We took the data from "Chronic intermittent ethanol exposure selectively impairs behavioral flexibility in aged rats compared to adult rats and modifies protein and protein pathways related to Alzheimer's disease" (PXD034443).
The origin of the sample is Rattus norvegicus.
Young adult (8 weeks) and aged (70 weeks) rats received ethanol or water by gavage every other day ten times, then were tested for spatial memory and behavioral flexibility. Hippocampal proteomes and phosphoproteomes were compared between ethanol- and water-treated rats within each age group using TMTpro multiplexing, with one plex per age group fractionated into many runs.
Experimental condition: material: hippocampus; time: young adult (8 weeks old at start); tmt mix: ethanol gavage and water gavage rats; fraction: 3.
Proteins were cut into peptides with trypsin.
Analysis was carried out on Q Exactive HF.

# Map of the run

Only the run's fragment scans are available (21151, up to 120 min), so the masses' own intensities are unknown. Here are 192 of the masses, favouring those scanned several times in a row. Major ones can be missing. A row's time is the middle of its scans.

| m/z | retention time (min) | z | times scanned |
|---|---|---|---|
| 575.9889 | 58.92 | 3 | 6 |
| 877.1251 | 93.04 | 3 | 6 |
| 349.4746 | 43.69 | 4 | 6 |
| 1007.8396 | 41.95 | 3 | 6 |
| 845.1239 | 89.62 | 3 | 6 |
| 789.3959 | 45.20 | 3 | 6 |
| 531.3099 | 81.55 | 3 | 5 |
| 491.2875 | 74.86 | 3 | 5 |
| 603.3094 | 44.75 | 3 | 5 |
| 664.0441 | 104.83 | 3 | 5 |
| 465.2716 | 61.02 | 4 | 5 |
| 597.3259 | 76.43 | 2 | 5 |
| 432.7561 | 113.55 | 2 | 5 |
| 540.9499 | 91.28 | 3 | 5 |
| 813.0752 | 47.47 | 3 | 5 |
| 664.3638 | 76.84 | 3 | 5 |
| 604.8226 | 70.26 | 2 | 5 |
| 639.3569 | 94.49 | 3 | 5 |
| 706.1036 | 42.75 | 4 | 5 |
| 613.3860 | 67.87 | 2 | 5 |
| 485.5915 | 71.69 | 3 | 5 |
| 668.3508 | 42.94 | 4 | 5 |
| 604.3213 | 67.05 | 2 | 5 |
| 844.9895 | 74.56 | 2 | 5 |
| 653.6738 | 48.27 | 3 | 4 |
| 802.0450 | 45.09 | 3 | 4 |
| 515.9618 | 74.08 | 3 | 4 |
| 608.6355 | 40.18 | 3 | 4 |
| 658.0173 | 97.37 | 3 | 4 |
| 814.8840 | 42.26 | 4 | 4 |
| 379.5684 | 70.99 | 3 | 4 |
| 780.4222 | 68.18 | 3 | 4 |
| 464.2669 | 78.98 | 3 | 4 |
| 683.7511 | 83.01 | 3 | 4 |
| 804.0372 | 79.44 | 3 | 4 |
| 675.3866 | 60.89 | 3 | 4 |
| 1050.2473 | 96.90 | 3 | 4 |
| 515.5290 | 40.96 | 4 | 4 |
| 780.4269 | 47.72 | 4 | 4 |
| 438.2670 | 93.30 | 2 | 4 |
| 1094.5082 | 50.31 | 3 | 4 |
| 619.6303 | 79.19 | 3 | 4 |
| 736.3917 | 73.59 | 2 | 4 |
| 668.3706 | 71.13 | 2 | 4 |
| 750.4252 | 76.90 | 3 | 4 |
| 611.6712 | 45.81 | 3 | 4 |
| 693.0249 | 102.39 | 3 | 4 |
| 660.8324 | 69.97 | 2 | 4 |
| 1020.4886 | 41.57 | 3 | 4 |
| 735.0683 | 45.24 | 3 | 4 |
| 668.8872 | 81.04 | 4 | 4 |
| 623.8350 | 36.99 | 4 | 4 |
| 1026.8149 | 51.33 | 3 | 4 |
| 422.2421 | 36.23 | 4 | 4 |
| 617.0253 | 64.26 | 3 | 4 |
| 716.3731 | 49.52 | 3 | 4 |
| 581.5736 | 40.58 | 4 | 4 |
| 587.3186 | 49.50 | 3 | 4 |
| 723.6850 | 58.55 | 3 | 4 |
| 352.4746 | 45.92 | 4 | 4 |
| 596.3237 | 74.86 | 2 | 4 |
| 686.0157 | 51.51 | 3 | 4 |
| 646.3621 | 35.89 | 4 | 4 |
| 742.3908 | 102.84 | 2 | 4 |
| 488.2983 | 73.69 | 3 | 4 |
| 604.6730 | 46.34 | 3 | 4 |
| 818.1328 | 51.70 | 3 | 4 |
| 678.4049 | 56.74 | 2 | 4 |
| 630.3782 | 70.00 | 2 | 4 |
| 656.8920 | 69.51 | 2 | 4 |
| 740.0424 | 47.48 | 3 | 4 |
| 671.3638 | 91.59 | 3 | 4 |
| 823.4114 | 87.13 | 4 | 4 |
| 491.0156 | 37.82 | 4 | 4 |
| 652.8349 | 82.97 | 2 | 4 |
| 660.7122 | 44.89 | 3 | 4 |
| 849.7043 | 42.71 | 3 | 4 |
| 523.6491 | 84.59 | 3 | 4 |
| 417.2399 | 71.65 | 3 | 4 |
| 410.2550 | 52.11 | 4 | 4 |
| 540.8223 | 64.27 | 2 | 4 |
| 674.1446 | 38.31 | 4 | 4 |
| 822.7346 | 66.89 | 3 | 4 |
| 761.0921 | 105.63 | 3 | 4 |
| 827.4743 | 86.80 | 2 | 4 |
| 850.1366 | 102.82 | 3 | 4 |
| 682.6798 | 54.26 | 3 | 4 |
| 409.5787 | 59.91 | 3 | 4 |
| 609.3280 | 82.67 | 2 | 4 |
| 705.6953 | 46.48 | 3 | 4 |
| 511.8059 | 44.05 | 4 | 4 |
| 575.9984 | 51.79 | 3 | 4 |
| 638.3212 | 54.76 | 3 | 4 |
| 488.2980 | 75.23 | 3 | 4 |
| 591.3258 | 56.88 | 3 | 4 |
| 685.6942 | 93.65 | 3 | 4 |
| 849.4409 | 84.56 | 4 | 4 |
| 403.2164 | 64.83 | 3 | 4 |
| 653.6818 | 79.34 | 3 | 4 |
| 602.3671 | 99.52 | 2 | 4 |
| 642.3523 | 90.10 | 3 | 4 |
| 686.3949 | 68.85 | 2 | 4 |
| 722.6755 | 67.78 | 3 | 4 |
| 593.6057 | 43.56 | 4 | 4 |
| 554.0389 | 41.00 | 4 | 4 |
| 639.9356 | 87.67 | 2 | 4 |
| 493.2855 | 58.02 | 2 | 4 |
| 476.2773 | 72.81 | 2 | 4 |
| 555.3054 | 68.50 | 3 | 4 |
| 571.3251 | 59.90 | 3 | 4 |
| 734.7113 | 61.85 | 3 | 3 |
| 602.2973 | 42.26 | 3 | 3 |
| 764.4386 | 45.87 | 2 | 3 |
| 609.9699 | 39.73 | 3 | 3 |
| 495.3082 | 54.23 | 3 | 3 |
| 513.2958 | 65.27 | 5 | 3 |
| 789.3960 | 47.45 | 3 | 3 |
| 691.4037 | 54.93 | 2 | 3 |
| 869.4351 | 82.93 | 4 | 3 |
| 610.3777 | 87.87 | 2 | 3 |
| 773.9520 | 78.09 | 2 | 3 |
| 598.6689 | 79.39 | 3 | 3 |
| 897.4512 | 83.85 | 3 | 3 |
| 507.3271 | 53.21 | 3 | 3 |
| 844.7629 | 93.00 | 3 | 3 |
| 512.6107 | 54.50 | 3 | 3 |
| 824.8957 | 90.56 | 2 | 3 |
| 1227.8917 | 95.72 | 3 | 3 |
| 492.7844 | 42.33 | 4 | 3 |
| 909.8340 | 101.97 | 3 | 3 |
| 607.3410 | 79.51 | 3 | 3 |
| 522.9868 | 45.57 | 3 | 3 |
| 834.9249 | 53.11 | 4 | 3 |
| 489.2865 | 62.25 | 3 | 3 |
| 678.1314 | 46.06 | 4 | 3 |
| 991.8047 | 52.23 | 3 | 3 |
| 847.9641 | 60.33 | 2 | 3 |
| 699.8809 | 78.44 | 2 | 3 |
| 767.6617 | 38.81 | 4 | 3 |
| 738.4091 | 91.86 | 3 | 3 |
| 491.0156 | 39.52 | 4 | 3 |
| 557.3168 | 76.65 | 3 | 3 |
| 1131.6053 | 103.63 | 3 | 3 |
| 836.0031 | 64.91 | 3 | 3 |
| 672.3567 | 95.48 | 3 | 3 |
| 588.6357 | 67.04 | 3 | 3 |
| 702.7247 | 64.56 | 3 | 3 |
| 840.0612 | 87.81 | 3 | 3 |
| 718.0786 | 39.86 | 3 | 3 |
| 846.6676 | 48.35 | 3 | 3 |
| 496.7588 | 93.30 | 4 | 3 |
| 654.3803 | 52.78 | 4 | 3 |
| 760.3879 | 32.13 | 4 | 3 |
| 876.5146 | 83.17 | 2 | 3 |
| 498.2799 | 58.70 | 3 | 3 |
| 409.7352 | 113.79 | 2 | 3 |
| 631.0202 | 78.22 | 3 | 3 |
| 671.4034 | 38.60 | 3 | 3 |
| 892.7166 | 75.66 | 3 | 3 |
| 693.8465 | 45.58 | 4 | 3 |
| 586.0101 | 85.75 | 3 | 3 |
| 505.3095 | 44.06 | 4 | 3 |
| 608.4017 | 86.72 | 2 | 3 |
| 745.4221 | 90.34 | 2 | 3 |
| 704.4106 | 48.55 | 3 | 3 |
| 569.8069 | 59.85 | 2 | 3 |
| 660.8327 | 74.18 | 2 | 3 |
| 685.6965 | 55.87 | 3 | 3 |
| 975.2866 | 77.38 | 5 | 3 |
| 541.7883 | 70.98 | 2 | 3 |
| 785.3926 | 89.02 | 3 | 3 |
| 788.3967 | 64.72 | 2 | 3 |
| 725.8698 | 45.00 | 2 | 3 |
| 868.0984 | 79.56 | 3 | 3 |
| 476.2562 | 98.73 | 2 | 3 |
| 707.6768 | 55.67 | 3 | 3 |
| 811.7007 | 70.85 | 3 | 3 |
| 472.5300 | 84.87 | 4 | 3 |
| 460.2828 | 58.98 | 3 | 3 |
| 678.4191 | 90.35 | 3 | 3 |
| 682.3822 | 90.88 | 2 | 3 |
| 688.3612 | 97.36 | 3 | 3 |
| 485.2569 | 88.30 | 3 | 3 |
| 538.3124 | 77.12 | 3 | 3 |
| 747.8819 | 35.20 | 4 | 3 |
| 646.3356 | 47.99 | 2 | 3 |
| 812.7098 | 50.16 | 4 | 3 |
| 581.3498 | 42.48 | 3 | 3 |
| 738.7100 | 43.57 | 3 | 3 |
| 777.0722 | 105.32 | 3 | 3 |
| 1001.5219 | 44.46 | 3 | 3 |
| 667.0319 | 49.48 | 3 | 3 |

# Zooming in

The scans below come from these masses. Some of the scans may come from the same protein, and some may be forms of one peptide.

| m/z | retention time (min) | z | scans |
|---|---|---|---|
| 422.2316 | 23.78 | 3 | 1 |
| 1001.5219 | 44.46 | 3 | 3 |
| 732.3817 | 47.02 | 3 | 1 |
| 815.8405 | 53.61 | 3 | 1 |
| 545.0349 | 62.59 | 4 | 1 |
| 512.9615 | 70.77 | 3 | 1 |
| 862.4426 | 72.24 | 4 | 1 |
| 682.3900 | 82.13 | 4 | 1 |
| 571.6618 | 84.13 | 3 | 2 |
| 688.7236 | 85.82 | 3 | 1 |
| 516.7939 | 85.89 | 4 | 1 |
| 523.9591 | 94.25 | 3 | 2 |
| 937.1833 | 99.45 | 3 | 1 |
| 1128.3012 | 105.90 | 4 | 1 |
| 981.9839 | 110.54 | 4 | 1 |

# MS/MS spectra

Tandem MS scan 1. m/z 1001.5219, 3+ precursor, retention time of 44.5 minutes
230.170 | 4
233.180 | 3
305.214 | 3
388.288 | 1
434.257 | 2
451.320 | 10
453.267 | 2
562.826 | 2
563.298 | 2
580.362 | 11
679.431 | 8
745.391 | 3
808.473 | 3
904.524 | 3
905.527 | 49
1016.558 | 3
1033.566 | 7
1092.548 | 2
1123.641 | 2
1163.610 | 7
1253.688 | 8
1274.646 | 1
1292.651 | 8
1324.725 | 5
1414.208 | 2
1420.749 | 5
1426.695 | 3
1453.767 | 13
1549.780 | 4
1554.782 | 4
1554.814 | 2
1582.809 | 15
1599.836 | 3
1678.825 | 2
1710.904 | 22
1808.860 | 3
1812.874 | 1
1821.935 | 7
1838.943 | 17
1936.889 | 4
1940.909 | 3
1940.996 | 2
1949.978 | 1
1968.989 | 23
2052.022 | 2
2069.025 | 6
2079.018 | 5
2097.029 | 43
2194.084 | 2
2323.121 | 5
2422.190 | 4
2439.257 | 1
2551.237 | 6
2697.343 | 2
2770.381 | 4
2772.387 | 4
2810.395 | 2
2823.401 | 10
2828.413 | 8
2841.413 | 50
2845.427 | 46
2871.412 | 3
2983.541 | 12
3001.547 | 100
Possible identities:
  EEK(+304.21)EEAEEK(+304.21)EEEPEVEK(+304.21), almost certain
Interpreted peaks:
  905.527 y5
  1968.989 b11
  1710.904 b9
  580.362 y2
  451.320 y1
  1292.651 y8
  679.431 y3
  1163.610 y7
  1821.935 b10-18
  808.473 y4
  1016.558 y6-18
  305.214 tag ion
  1940.996 a11
  453.267 y5^2+
  1274.646 y8-18

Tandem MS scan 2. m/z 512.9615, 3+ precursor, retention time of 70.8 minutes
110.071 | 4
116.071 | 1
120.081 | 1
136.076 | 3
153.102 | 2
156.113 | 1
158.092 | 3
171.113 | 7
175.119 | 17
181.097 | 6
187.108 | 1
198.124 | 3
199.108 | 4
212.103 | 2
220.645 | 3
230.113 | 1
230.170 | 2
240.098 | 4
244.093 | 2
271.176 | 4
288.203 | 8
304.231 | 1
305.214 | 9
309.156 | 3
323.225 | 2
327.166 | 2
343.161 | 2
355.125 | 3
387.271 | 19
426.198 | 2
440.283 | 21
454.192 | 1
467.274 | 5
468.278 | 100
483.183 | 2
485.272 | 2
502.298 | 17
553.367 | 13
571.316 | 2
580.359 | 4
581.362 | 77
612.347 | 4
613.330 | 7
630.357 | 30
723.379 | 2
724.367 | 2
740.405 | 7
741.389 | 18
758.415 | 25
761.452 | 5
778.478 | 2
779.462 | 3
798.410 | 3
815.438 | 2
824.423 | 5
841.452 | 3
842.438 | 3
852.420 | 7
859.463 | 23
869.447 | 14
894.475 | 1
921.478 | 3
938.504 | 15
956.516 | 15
Possible identities:
  (+304.21)-YIPTQQDVLR, more likely than not
  (+304.21)-YLPTQQDVLR, less likely
Interpreted peaks for the leading candidate:
  468.278 b1
  581.362 b2
  630.357 y5
  758.415 y6
  859.463 y7
  440.283 a1
  387.271 y3
  741.389 y6-17
  175.119 y1
  502.298 y4
  938.504 y8-18
  956.516 y8
  553.367 a2
  305.214 tag ion
  288.203 y2
  740.405 y6-18
  171.113 internal-PT-28
  613.330 y5-17
  181.097 internal-PT-18
  761.452 b4-18
  271.176 y2-17
  612.347 y5-18
  199.108 internal-PT
  779.462 b4
  841.452 y7-18
  136.076 imm Y
  158.092 y1-17
  309.156 internal-PTQ-18
  842.438 y7-17
  343.161 internal-QDV
  244.093 internal-QD
  212.103 internal-TQ-18
  327.166 internal-PTQ
  485.272 y4-17
  230.113 internal-TQ

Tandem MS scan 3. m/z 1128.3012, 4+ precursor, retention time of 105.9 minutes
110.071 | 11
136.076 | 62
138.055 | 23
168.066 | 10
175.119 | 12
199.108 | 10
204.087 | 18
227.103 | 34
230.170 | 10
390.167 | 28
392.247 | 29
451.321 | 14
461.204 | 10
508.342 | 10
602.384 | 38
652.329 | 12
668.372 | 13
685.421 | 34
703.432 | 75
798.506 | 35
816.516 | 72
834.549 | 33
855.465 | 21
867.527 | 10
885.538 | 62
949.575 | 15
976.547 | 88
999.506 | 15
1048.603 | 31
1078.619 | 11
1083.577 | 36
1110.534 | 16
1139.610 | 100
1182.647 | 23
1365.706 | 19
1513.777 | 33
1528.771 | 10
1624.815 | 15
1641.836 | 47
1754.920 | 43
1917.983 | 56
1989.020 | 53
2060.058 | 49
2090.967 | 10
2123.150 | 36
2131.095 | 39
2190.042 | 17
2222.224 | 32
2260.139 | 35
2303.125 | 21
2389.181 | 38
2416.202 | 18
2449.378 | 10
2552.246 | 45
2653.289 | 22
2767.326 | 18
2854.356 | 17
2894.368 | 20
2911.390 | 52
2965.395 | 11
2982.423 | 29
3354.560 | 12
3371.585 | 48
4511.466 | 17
Possible identities:
  (+304.21)-SPLTIC(+57.02)YPEYAGSNTYEEAAAYIQC(+57.02)QFEDLNK(+304.21)R, almost certain
Interpreted peaks:
  1139.610 b7
  976.547 b6
  703.432 b4
  816.516 b5
  136.076 imm Y
  1917.983 y12
  1989.020 y13
  2911.390 y22
  2060.058 y14
  3371.585 y26
  1641.836 y10
  2552.246 y18
  1754.920 y11
  2131.095 y15
  602.384 b3
  2389.181 y17
  2260.139 y16
  798.506 b5-18
  685.421 b4-18
  227.103 internal-PE
  834.549 y4
  1513.777 y9
  2982.423 y23
  392.247 b1
  390.167 internal-YPE
  2653.289 y19
  2894.368 y22-17
  1365.706 b9
  2767.326 y20
  2854.356 y21
  1624.815 y10-17
  949.575 y5
  668.372 y8-18^2+
  175.119 y1
  3354.560 y26-17
  2965.395 y23-17
  1078.619 y6
  461.204 internal-PEYA
  199.108 internal-PE-28
  1528.771 b10

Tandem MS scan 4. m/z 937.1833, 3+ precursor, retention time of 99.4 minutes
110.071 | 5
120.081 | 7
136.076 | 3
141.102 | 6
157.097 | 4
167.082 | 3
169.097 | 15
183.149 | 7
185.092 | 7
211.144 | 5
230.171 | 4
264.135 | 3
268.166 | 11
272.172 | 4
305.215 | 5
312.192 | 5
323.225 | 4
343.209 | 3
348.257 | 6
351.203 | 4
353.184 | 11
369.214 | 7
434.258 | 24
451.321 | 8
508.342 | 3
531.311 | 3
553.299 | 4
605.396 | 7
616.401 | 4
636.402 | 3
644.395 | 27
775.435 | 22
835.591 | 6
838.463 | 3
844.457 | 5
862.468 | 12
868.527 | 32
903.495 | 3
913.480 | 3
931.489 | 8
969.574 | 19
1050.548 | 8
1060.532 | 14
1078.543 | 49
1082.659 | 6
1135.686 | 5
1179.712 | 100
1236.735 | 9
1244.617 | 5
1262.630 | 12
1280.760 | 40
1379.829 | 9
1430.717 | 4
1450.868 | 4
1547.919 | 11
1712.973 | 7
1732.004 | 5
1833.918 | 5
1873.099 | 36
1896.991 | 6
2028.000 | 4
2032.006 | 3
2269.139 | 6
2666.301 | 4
Possible identities:
  (+304.21)-EPIMSSEPSPAVTPITPTTLIAPR, almost certain
Interpreted peaks:
  1179.712 y11
  1078.543 b7
  1280.760 y12
  868.527 y8
  644.395 b3
  434.258 b1
  775.435 b4
  969.574 y9
  169.097 internal-PA
  1060.532 b7-18
  1262.630 b9
  862.468 b5
  268.166 internal-PAV
  1547.919 y15
  353.184 internal-PSPA
  1379.829 y13
  931.489 b6-18
  1050.548 a7
  185.092 internal-PS
  183.149 internal-PI-28
  369.214 internal-PAVT
  1082.659 y10
  141.102 internal-PA-28
  844.457 b5-18
  211.144 internal-PI
  1732.004 y17
  312.192 internal-TPI
  1244.617 b9-18
  305.215 tag ion
  157.097 internal-PS-28
  616.401 a3
  553.299 internal-PSPAVT
  1430.717 b11
  272.172 y2
  1450.868 y14
  531.311 b2
  343.209 y3
  167.082 internal-PS-18

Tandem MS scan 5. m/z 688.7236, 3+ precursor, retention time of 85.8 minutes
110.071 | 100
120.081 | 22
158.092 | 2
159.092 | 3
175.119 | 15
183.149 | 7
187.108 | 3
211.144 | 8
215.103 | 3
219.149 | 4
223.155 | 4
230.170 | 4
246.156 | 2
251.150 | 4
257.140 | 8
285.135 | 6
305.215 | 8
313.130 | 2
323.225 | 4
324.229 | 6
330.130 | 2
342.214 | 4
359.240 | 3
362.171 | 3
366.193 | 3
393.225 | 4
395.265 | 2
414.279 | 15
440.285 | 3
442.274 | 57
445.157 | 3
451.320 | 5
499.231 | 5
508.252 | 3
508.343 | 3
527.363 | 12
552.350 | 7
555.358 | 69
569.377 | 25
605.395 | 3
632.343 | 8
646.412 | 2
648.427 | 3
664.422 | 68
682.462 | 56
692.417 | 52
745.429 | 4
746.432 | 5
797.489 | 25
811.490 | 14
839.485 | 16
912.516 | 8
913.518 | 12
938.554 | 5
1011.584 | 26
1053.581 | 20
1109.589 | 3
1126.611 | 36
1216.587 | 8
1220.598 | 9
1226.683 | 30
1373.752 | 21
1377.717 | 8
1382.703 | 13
Possible identities:
  (+304.21)-HLHFVDVDDLPIIAR, almost certain
Interpreted peaks:
  110.071 imm H
  555.358 b2
  664.422 a3
  442.274 b1
  682.462 y6
  692.417 b3
  1126.611 y10
  1011.584 y9
  797.489 y7
  569.377 y5
  120.081 imm F
  1053.581 b6
  839.485 b4
  175.119 y1
  414.279 a1
  811.490 a4
  1382.703 b9
  527.363 a2
  912.516 y8
  211.144 internal-LP
  305.215 tag ion
  257.140 internal-HF-28
  183.149 internal-LP-28
  552.350 y5-17
  324.229 internal-LPI
  285.135 internal-HF
  938.554 b5
  499.231 internal-HFVD
  223.155 internal-LH-28
  251.150 internal-LH
  342.214 y3-17
  359.240 y3
  445.157 internal-DVDD
  362.171 internal-FVD
  215.103 internal-VD
  187.108 internal-VD-28
  1109.589 y10-17
  158.092 y1-17
  330.130 internal-DVD
  395.265 internal-PIIA
  246.156 y2

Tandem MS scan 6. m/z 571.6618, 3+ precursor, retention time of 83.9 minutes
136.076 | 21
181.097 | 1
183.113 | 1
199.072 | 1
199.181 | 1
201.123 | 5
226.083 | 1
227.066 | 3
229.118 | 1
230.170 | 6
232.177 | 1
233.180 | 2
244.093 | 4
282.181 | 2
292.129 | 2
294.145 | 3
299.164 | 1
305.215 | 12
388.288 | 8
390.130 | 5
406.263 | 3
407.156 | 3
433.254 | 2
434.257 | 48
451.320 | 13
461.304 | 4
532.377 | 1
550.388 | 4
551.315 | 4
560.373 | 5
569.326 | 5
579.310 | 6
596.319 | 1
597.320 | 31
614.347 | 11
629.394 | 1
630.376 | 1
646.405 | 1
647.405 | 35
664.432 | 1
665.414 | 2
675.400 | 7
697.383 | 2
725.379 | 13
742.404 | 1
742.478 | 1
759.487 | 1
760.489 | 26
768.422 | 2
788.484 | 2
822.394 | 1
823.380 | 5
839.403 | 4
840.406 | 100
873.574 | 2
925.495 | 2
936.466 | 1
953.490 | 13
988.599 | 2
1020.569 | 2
Possible identities:
  (+304.21)-EYQDLLN(-17.03)VK(+304.21), more likely than not
Interpreted peaks:
  840.406 b4
  434.257 b1
  647.405 y3
  597.320 b2
  760.489 y4
  136.076 imm Y
  725.379 b3
  953.490 b5
  451.320 y1
  305.215 tag ion
  579.310 b2-18
  823.380 b4-17
  569.326 a2
  201.123 internal-DL-28
  244.093 internal-QD
  550.388 y2
  406.263 a1
  407.156 internal-YQD
  292.129 internal-YQ
  697.383 a3
  925.495 a5
  873.574 y5
  988.599 y6
  532.377 y2-18
  936.466 b5-17
  630.376 y3-17
  629.394 y3-18
  229.118 internal-DL
  742.478 y4-18
  822.394 b4-18

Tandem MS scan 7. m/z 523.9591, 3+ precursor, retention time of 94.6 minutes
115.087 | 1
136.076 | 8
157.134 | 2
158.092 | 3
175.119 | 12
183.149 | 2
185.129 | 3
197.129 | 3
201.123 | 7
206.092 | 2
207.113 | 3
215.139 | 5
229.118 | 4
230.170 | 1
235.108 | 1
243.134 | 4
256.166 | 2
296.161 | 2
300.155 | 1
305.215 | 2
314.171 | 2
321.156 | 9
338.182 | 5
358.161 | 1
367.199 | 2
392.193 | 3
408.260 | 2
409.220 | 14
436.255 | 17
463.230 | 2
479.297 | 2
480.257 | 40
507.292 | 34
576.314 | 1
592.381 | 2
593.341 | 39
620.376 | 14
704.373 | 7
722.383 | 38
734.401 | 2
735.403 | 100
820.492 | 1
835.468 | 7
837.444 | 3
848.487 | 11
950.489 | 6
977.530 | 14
Possible identities:
  (+304.21)-MALDIEIAAYR, almost certain
Interpreted peaks:
  735.403 b4
  480.257 y4
  593.341 y5
  722.383 y6
  507.292 b2
  436.255 b1
  409.220 y3
  977.530 b6
  620.376 b3
  175.119 y1
  848.487 b5
  321.156 y2-17
  136.076 imm Y
  704.373 y6-18
  201.123 internal-LD-28
  835.468 y7
  950.489 y8
  338.182 y2
  215.139 internal-IE-28
  229.118 internal-LD
  243.134 internal-IE
  158.092 y1-17
  392.193 y3-17
  185.129 internal-AL
  207.113 internal-AY-28
  408.260 a1
  463.230 y4-17
  296.161 internal-EIA-18
  157.134 internal-AL-28
  256.166 internal-IAA
  305.215 tag ion
  479.297 a2
  592.381 a3
  314.171 internal-EIA
  820.492 a5
  235.108 internal-AY
  300.155 internal-ALD
  358.161 internal-DIE
  576.314 y5-17

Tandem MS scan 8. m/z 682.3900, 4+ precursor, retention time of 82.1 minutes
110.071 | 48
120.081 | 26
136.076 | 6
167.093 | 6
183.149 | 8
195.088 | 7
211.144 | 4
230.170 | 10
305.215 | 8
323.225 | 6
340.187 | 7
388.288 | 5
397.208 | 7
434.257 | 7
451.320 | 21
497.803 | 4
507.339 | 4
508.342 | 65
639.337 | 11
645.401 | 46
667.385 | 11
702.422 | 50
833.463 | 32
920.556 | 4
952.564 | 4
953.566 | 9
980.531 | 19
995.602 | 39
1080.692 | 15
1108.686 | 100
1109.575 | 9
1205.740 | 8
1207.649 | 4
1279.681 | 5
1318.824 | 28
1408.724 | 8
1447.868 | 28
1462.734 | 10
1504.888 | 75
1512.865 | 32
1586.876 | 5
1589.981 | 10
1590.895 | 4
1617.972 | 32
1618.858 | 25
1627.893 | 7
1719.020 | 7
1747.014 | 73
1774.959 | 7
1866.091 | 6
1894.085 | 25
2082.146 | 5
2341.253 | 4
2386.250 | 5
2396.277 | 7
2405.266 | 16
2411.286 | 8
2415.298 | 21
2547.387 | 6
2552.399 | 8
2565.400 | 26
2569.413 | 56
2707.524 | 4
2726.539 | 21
Possible identities:
  (+304.21)-EK(+304.21)EIPIEGLEFMGHGK(+304.21), almost certain
Interpreted peaks:
  1108.686 b4
  1504.888 b8
  1747.014 b10
  508.342 y2
  702.422 y4
  110.071 imm H
  645.401 y3
  995.602 b3
  833.463 y5
  1617.972 b9
  1447.868 b7
  1318.824 b6
  120.081 imm F
  1894.085 b11
  1618.858 y12
  2726.539 parent
  451.320 y1
  980.531 y6
  1080.692 a4
  639.337 internal-PIEGLE
  1589.981 a9
  1109.575 y7
  1205.740 b5
  1408.724 y10
  305.215 tag ion
  183.149 internal-IP-28
  195.088 internal-GH
  340.187 internal-EIP
  434.257 b1
  397.208 internal-PIEG
  1719.020 a10
  1866.091 a11
  167.093 internal-GH-28
  2082.146 b13
  1279.681 y9
  211.144 internal-IP

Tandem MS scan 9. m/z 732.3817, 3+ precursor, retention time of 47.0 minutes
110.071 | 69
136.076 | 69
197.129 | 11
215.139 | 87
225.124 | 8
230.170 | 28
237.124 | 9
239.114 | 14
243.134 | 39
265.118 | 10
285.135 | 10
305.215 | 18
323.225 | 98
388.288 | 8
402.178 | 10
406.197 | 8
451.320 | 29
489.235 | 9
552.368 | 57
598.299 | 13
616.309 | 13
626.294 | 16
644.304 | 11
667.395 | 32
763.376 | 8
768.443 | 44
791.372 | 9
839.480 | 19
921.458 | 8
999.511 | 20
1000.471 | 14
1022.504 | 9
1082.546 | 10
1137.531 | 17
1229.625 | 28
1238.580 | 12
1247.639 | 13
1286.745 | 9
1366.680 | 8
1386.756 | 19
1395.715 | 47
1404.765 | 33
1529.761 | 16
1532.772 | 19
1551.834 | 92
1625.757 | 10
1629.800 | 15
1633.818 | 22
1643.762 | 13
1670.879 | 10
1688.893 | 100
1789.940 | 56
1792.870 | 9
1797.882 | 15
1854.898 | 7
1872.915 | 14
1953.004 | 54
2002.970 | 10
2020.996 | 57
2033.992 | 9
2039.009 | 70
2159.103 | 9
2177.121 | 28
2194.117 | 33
Possible identities:
  (+304.21)-EIYTHFTC(+57.02)ATDTK(+304.21), almost certain
Interpreted peaks:
  136.076 imm Y
  110.071 imm H
  552.368 y2
  768.443 y4
  667.395 y3
  451.320 y1
  1229.625 y8-18
  999.511 y6
  839.480 y5
  305.215 tag ion
  1643.762 b11
  1625.757 b11-18
  1082.546 y7-18
  402.178 internal-YTH
  1366.680 y9-18

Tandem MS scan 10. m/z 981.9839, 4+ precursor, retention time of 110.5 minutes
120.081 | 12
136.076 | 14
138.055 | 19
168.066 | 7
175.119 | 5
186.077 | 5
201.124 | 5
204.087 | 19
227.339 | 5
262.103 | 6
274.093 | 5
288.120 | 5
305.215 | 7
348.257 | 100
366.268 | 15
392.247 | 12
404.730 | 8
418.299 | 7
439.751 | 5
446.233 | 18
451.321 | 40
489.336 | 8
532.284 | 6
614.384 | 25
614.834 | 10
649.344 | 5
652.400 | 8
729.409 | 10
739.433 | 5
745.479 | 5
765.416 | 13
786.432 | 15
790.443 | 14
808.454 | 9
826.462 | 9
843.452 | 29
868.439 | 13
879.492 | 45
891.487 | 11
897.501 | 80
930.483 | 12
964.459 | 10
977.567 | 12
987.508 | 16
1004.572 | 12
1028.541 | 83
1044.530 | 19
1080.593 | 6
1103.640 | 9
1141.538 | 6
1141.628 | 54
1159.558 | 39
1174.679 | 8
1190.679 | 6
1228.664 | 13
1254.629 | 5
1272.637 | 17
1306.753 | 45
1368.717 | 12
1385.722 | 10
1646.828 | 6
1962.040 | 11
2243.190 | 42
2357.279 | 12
Possible identities:
  (+304.21)-LAYSSAMLSSAESSLDFSQSSSLLNGGSGGDYK(+304.21), almost certain
Interpreted peaks:
  1028.541 b7
  897.501 b6
  1141.628 b8
  879.492 b6-18
  451.321 y1
  843.452 y5
  614.384 y2
  1044.530 y8
  987.508 y7
  786.432 y4
  136.076 imm Y
  1228.664 b9
  1368.717 b11-18
  120.081 imm F
  930.483 y6
  729.409 y3
  826.462 b5
  808.454 b5-18
  652.400 b3
  489.336 b2
  418.299 b1
  305.215 tag ion
  1141.538 y9-17
  262.103 internal-SSS
  739.433 b4
  201.124 internal-LS
  1254.629 y10-17
  288.120 internal-SAE

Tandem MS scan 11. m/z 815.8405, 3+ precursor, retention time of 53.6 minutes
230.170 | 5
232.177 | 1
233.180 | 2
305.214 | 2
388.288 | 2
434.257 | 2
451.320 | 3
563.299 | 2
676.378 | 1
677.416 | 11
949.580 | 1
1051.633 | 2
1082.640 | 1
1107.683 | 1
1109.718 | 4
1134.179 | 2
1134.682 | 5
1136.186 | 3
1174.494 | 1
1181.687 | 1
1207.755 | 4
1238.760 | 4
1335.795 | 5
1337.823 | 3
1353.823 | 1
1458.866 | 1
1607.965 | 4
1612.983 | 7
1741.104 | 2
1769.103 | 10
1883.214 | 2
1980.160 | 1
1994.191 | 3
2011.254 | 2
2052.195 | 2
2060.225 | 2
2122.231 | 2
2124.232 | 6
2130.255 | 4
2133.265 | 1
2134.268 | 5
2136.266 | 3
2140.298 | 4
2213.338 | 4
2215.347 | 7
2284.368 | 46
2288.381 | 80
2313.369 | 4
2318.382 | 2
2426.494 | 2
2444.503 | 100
Possible identities:
  (+304.21)-EEIK(+304.21)VEK(+304.21)PEK(+304.21), highly likely
Interpreted peaks:
  677.416 y3
  1769.103 b7
  1109.718 y4
  1207.755 b5
  1238.760 y5
  1337.823 y6
  451.320 y1
  305.214 tag ion
  563.299 b2
  1741.104 a7
  434.257 b1
  1883.214 y8
  676.378 b3

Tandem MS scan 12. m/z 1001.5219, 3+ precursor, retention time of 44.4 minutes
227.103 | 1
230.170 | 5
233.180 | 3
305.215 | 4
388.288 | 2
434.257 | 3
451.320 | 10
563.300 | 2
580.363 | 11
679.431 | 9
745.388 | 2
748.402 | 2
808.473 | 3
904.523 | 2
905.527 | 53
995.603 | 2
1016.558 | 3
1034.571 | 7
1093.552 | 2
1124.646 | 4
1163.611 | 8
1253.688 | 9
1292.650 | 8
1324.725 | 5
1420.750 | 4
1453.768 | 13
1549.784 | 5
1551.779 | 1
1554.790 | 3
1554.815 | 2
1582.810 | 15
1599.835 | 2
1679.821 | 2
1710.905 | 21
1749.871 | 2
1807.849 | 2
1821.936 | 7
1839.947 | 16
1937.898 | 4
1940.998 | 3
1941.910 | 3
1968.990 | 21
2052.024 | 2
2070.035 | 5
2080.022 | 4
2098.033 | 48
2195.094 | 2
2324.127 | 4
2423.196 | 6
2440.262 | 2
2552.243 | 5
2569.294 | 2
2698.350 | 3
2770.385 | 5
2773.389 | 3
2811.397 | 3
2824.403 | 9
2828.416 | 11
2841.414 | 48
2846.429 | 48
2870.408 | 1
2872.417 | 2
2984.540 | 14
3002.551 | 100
Same precursor as scan 1 and at about the same time. The peaks in common include that scan's b11, y1, y2, y3, y4, y5, y7 and y8.
Possible identities:
  EEK(+304.21)EEAEEK(+304.21)EEEPEVEK(+304.21), almost certain
Interpreted peaks:
  3002.551 parent
  905.527 y5
  2098.033 b12
  1710.905 b9
  1968.990 b11
  1839.947 b10
  580.363 y2
  451.320 y1
  679.431 y3
  1163.611 y7
  1292.650 y8
  1821.936 b10-18
  1034.571 y6
  2423.196 b15
  2552.243 b16
  2070.035 a12
  2324.127 b14
  2080.022 b12-18
  305.215 tag ion
  808.473 y4
  1940.998 a11
  1016.558 y6-18
  2195.094 b13
  227.103 internal-EP

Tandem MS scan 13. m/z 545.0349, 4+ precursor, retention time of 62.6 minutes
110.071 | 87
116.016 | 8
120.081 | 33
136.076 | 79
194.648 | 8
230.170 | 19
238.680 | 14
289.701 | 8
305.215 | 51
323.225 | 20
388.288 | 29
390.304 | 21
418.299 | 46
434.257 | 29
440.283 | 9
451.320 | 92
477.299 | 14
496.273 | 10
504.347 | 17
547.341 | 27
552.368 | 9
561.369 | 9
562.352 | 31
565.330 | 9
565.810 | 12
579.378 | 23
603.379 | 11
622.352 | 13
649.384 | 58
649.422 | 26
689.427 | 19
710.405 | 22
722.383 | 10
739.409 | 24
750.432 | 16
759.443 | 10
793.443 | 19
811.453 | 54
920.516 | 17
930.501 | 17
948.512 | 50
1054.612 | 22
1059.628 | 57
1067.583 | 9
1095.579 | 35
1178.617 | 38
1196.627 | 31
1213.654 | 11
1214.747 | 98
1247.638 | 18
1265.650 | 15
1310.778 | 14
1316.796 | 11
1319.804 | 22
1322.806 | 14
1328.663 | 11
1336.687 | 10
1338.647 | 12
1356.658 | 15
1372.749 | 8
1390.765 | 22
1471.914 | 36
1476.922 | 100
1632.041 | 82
Relative to scan 9, the neutral mass is about 18.01 Da lighter. The peaks in common include scan 9's y1 and y2. Shifted by that mass: scan 9's y3 to 649.384, y4 to 750.432.
Possible identities:
  (+304.21)-EIYTHFTC(+57.02)ATD(-18.01)TK(+304.21), more likely than not
  (+304.21)-EIYTHFTC(+57.02)AT(-18.01)DTK(+304.21), less likely
  (+304.21)-EIYTHFTC(+57.02)ATDT(-18.01)K(+304.21), less likely
Interpreted peaks for the leading candidate:
  451.320 y1
  110.071 imm H
  136.076 imm Y
  649.384 y3
  811.453 b4
  305.215 tag ion
  948.512 b5
  1178.617 b7-18
  1095.579 b6
  120.081 imm F
  1196.627 b7
  434.257 b1
  547.341 b2
  710.405 b3
  793.443 b4-18
  920.516 a5
  930.501 b5-18
  750.432 y4
  1356.658 b8
  1338.647 b8-18
  1328.663 a8
  1067.583 a6
  552.368 y2

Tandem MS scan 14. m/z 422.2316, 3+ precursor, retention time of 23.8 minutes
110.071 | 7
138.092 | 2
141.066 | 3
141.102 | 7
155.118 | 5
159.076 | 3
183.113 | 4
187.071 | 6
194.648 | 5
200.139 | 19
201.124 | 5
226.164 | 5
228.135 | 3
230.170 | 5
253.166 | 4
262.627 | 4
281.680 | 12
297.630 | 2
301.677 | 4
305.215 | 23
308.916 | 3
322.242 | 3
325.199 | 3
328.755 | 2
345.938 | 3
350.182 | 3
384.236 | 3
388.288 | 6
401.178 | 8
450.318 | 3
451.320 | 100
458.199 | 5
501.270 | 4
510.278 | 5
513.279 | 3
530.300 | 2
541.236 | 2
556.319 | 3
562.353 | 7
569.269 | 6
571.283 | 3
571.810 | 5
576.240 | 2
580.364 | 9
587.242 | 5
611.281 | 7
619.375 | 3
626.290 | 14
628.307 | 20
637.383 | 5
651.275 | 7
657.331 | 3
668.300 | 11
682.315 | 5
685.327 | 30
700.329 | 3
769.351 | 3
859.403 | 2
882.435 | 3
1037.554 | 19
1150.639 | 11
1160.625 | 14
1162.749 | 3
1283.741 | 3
Possible identities:
  NLREDGEK(+304.21), almost certain
Interpreted peaks:
  451.320 y1
  685.327 b6
  305.215 tag ion
  628.307 b5
  1037.554 y6
  200.139 a2
  281.680 y2-18^2+
  1150.639 y7
  668.300 b6-17
  580.364 y2
  401.178 internal-RED
  562.353 y2-18
  611.281 b5-17
  187.071 internal-GE
  226.164 y1^2+
  637.383 y3
  510.278 y6-18^2+
  458.199 internal-REDG
  159.076 internal-GE-28
  657.331 a6
  384.236 b3
  513.279 b4
  619.375 y3-18
  228.135 b2

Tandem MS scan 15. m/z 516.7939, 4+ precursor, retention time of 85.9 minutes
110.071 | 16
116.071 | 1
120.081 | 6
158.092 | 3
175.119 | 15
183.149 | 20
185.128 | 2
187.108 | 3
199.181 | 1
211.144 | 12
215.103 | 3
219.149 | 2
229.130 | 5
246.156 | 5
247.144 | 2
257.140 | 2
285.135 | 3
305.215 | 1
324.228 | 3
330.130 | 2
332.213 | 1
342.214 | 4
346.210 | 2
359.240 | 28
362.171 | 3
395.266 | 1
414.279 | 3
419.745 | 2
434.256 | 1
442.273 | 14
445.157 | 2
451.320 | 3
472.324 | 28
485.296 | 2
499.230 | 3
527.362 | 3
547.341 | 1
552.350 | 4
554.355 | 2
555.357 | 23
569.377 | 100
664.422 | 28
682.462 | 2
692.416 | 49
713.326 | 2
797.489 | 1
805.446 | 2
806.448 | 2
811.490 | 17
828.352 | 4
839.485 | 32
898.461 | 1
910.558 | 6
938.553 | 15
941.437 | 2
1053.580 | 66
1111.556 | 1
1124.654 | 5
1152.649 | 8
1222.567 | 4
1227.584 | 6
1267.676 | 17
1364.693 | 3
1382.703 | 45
Same neutral mass as scan 5, at another charge and at about the same time. Shared peaks include scan 5's b6, b9, y1, y2, y3, y5, y6 and y7.
Possible identities:
  (+304.21)-HLHFVDVDDLPIIAR, almost certain
Interpreted peaks:
  569.377 y5
  1053.580 b6
  692.416 b3
  1382.703 b9
  839.485 b4
  359.240 y3
  664.422 a3
  472.324 y4
  555.357 b2
  183.149 internal-LP-28
  1267.676 b8
  811.490 a4
  110.071 imm H
  938.553 b5
  175.119 y1
  442.273 b1
  211.144 internal-LP
  1152.649 b7
  910.558 a5
  120.081 imm F
  229.130 y2-17
  246.156 y2
  1124.654 a7
  342.214 y3-17
  552.350 y5-17
  362.171 internal-FVD
  499.230 internal-HFVD
  324.228 internal-LPI
  527.362 a2
  414.279 a1
  285.135 internal-HF
  1364.693 b9-18
  187.108 internal-VD-28
  158.092 y1-17
  215.103 internal-VD
  219.149 internal-FV-28
  185.128 internal-IA
  445.157 internal-DVDD
  330.130 internal-DVD
  682.462 y6
  247.144 internal-FV
  257.140 internal-HF-28
  305.215 tag ion
  395.266 internal-PIIA
  797.489 y7

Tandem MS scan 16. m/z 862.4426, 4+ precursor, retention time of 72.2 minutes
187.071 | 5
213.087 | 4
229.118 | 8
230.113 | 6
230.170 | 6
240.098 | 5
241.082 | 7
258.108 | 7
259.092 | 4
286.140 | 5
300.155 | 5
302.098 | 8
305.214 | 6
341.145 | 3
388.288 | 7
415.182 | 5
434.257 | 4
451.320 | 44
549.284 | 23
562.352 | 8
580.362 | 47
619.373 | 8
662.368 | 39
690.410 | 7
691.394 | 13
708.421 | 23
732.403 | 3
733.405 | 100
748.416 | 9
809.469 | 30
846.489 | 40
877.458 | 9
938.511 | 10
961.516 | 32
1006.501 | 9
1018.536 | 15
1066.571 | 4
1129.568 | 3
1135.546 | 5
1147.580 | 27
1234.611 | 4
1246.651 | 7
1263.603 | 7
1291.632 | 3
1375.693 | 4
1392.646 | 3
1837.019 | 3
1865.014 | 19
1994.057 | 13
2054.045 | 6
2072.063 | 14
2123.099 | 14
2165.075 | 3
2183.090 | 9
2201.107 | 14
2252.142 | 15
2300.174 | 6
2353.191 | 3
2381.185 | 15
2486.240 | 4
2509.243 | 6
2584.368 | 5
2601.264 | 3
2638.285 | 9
Possible identities:
  (+304.21)-EDIAIN(+0.98)GEVEGK(+304.21)EEEEQETQEK(+304.21), almost certain
Interpreted peaks:
  733.405 b4
  580.362 y2
  451.320 y1
  846.489 b5
  662.368 b3
  961.516 b6
  809.469 y4
  1147.580 b8
  708.421 y3
  549.284 b2
  1865.014 b12
  1018.536 b7
  2381.185 b16
  2252.142 b15
  2201.107 y13
  2072.063 y12
  2123.099 b14
  1994.057 b13
  691.394 y3-17
  938.511 y5
  748.416 internal-EGK(+304.21)E
  2183.090 y13-18
  2638.285 b18
  302.098 internal-N(+0.98)GE
  562.352 y2-18
  619.373 internal-EGK(+304.21)
  229.118 internal-DI
  241.082 internal-EE-18
  690.410 y3-18
  258.108 internal-EQ
  1246.651 b9
  305.214 tag ion
  2509.243 b17
  2054.045 y12-18
  2300.174 y14
  230.113 internal-TQ
  187.071 internal-GE
  286.140 internal-IN(+0.98)G
  415.182 internal-IN(+0.98)GE
  300.155 internal-DIA
  240.098 internal-EQ-18
  1234.611 y16-18^2+
  434.257 b1
  2486.240 y16
  1066.571 y6
  1375.693 b10
  259.092 internal-EE
  2601.264 y17
  2353.191 a16
  1837.019 a12
  1129.568 b8-18

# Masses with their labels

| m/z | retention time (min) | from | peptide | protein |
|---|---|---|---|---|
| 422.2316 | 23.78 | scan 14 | NLREDGEK(+304.21) | Gnai1 (or a close relative) |
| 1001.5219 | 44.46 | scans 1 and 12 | EEK(+304.21)EEAEEK(+304.21)EEEPEVEK(+304.21) | Nefm |
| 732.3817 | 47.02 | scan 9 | (+304.21)-EIYTHFTC(+57.02)ATDTK(+304.21) | Gnai1 (or a close relative) |
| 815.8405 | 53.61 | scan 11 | (+304.21)-EEIK(+304.21)VEK(+304.21)PEK(+304.21) | Nefm |
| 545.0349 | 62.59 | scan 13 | (+304.21)-EIYTHFTC(+57.02)ATD(-18.01)TK(+304.21) (site uncertain) | Gnai1 (or a close relative) |
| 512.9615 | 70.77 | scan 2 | (+304.21)-YIPTQQDVLR (I or L uncertain) | Gnai1 (or a close relative) |
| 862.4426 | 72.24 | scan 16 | (+304.21)-EDIAIN(+0.98)GEVEGK(+304.21)EEEEQETQEK(+304.21) | Nefm |
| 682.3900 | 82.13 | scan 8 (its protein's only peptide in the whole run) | (+304.21)-EK(+304.21)EIPIEGLEFMGHGK(+304.21) | Triap1 (rests on one peptide) |
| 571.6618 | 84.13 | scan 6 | (+304.21)-EYQDLLN(-17.03)VK(+304.21) (uncertain) | Nefm (or a close relative), if the peptide is right |
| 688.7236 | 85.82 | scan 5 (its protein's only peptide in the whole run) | (+304.21)-HLHFVDVDDLPIIAR | Vwa1 (rests on one peptide) |
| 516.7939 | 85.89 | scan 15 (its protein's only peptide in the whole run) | (+304.21)-HLHFVDVDDLPIIAR | Vwa1 (rests on one peptide) |
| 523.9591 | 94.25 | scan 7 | (+304.21)-MALDIEIAAYR | Nefm (or a close relative) |
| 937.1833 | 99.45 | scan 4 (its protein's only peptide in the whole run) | (+304.21)-EPIMSSEPSPAVTPITPTTLIAPR | Snx2 (rests on one peptide) |
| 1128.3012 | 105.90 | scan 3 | (+304.21)-SPLTIC(+57.02)YPEYAGSNTYEEAAAYIQC(+57.02)QFEDLNK(+304.21)R | Gnai1 |
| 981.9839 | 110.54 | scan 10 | (+304.21)-LAYSSAMLSSAESSLDFSQSSSLLNGGSGGDYK(+304.21) | Nefm |

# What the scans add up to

- Scans 1, 7, 10, 11, 12 and 16: 5 peptides of Neurofilament medium polypeptide (Nefm, P12839). These scans cover residues 62-94, 391-401, 486-502, 592-601 and 728-749 of its 846 residues. 1 of the peptides could also come from a close relative. Scan 6 may belong here too.
- Scans 2, 3, 9, 13 and 14: 4 peptides of Guanine nucleotide-binding protein G(i) subunit alpha-1 (Gnai1, P10824). These scans cover residues 22-29, 167-176, 281-313 and 318-330 of its 354 residues. 3 of the peptides could also come from a close relative.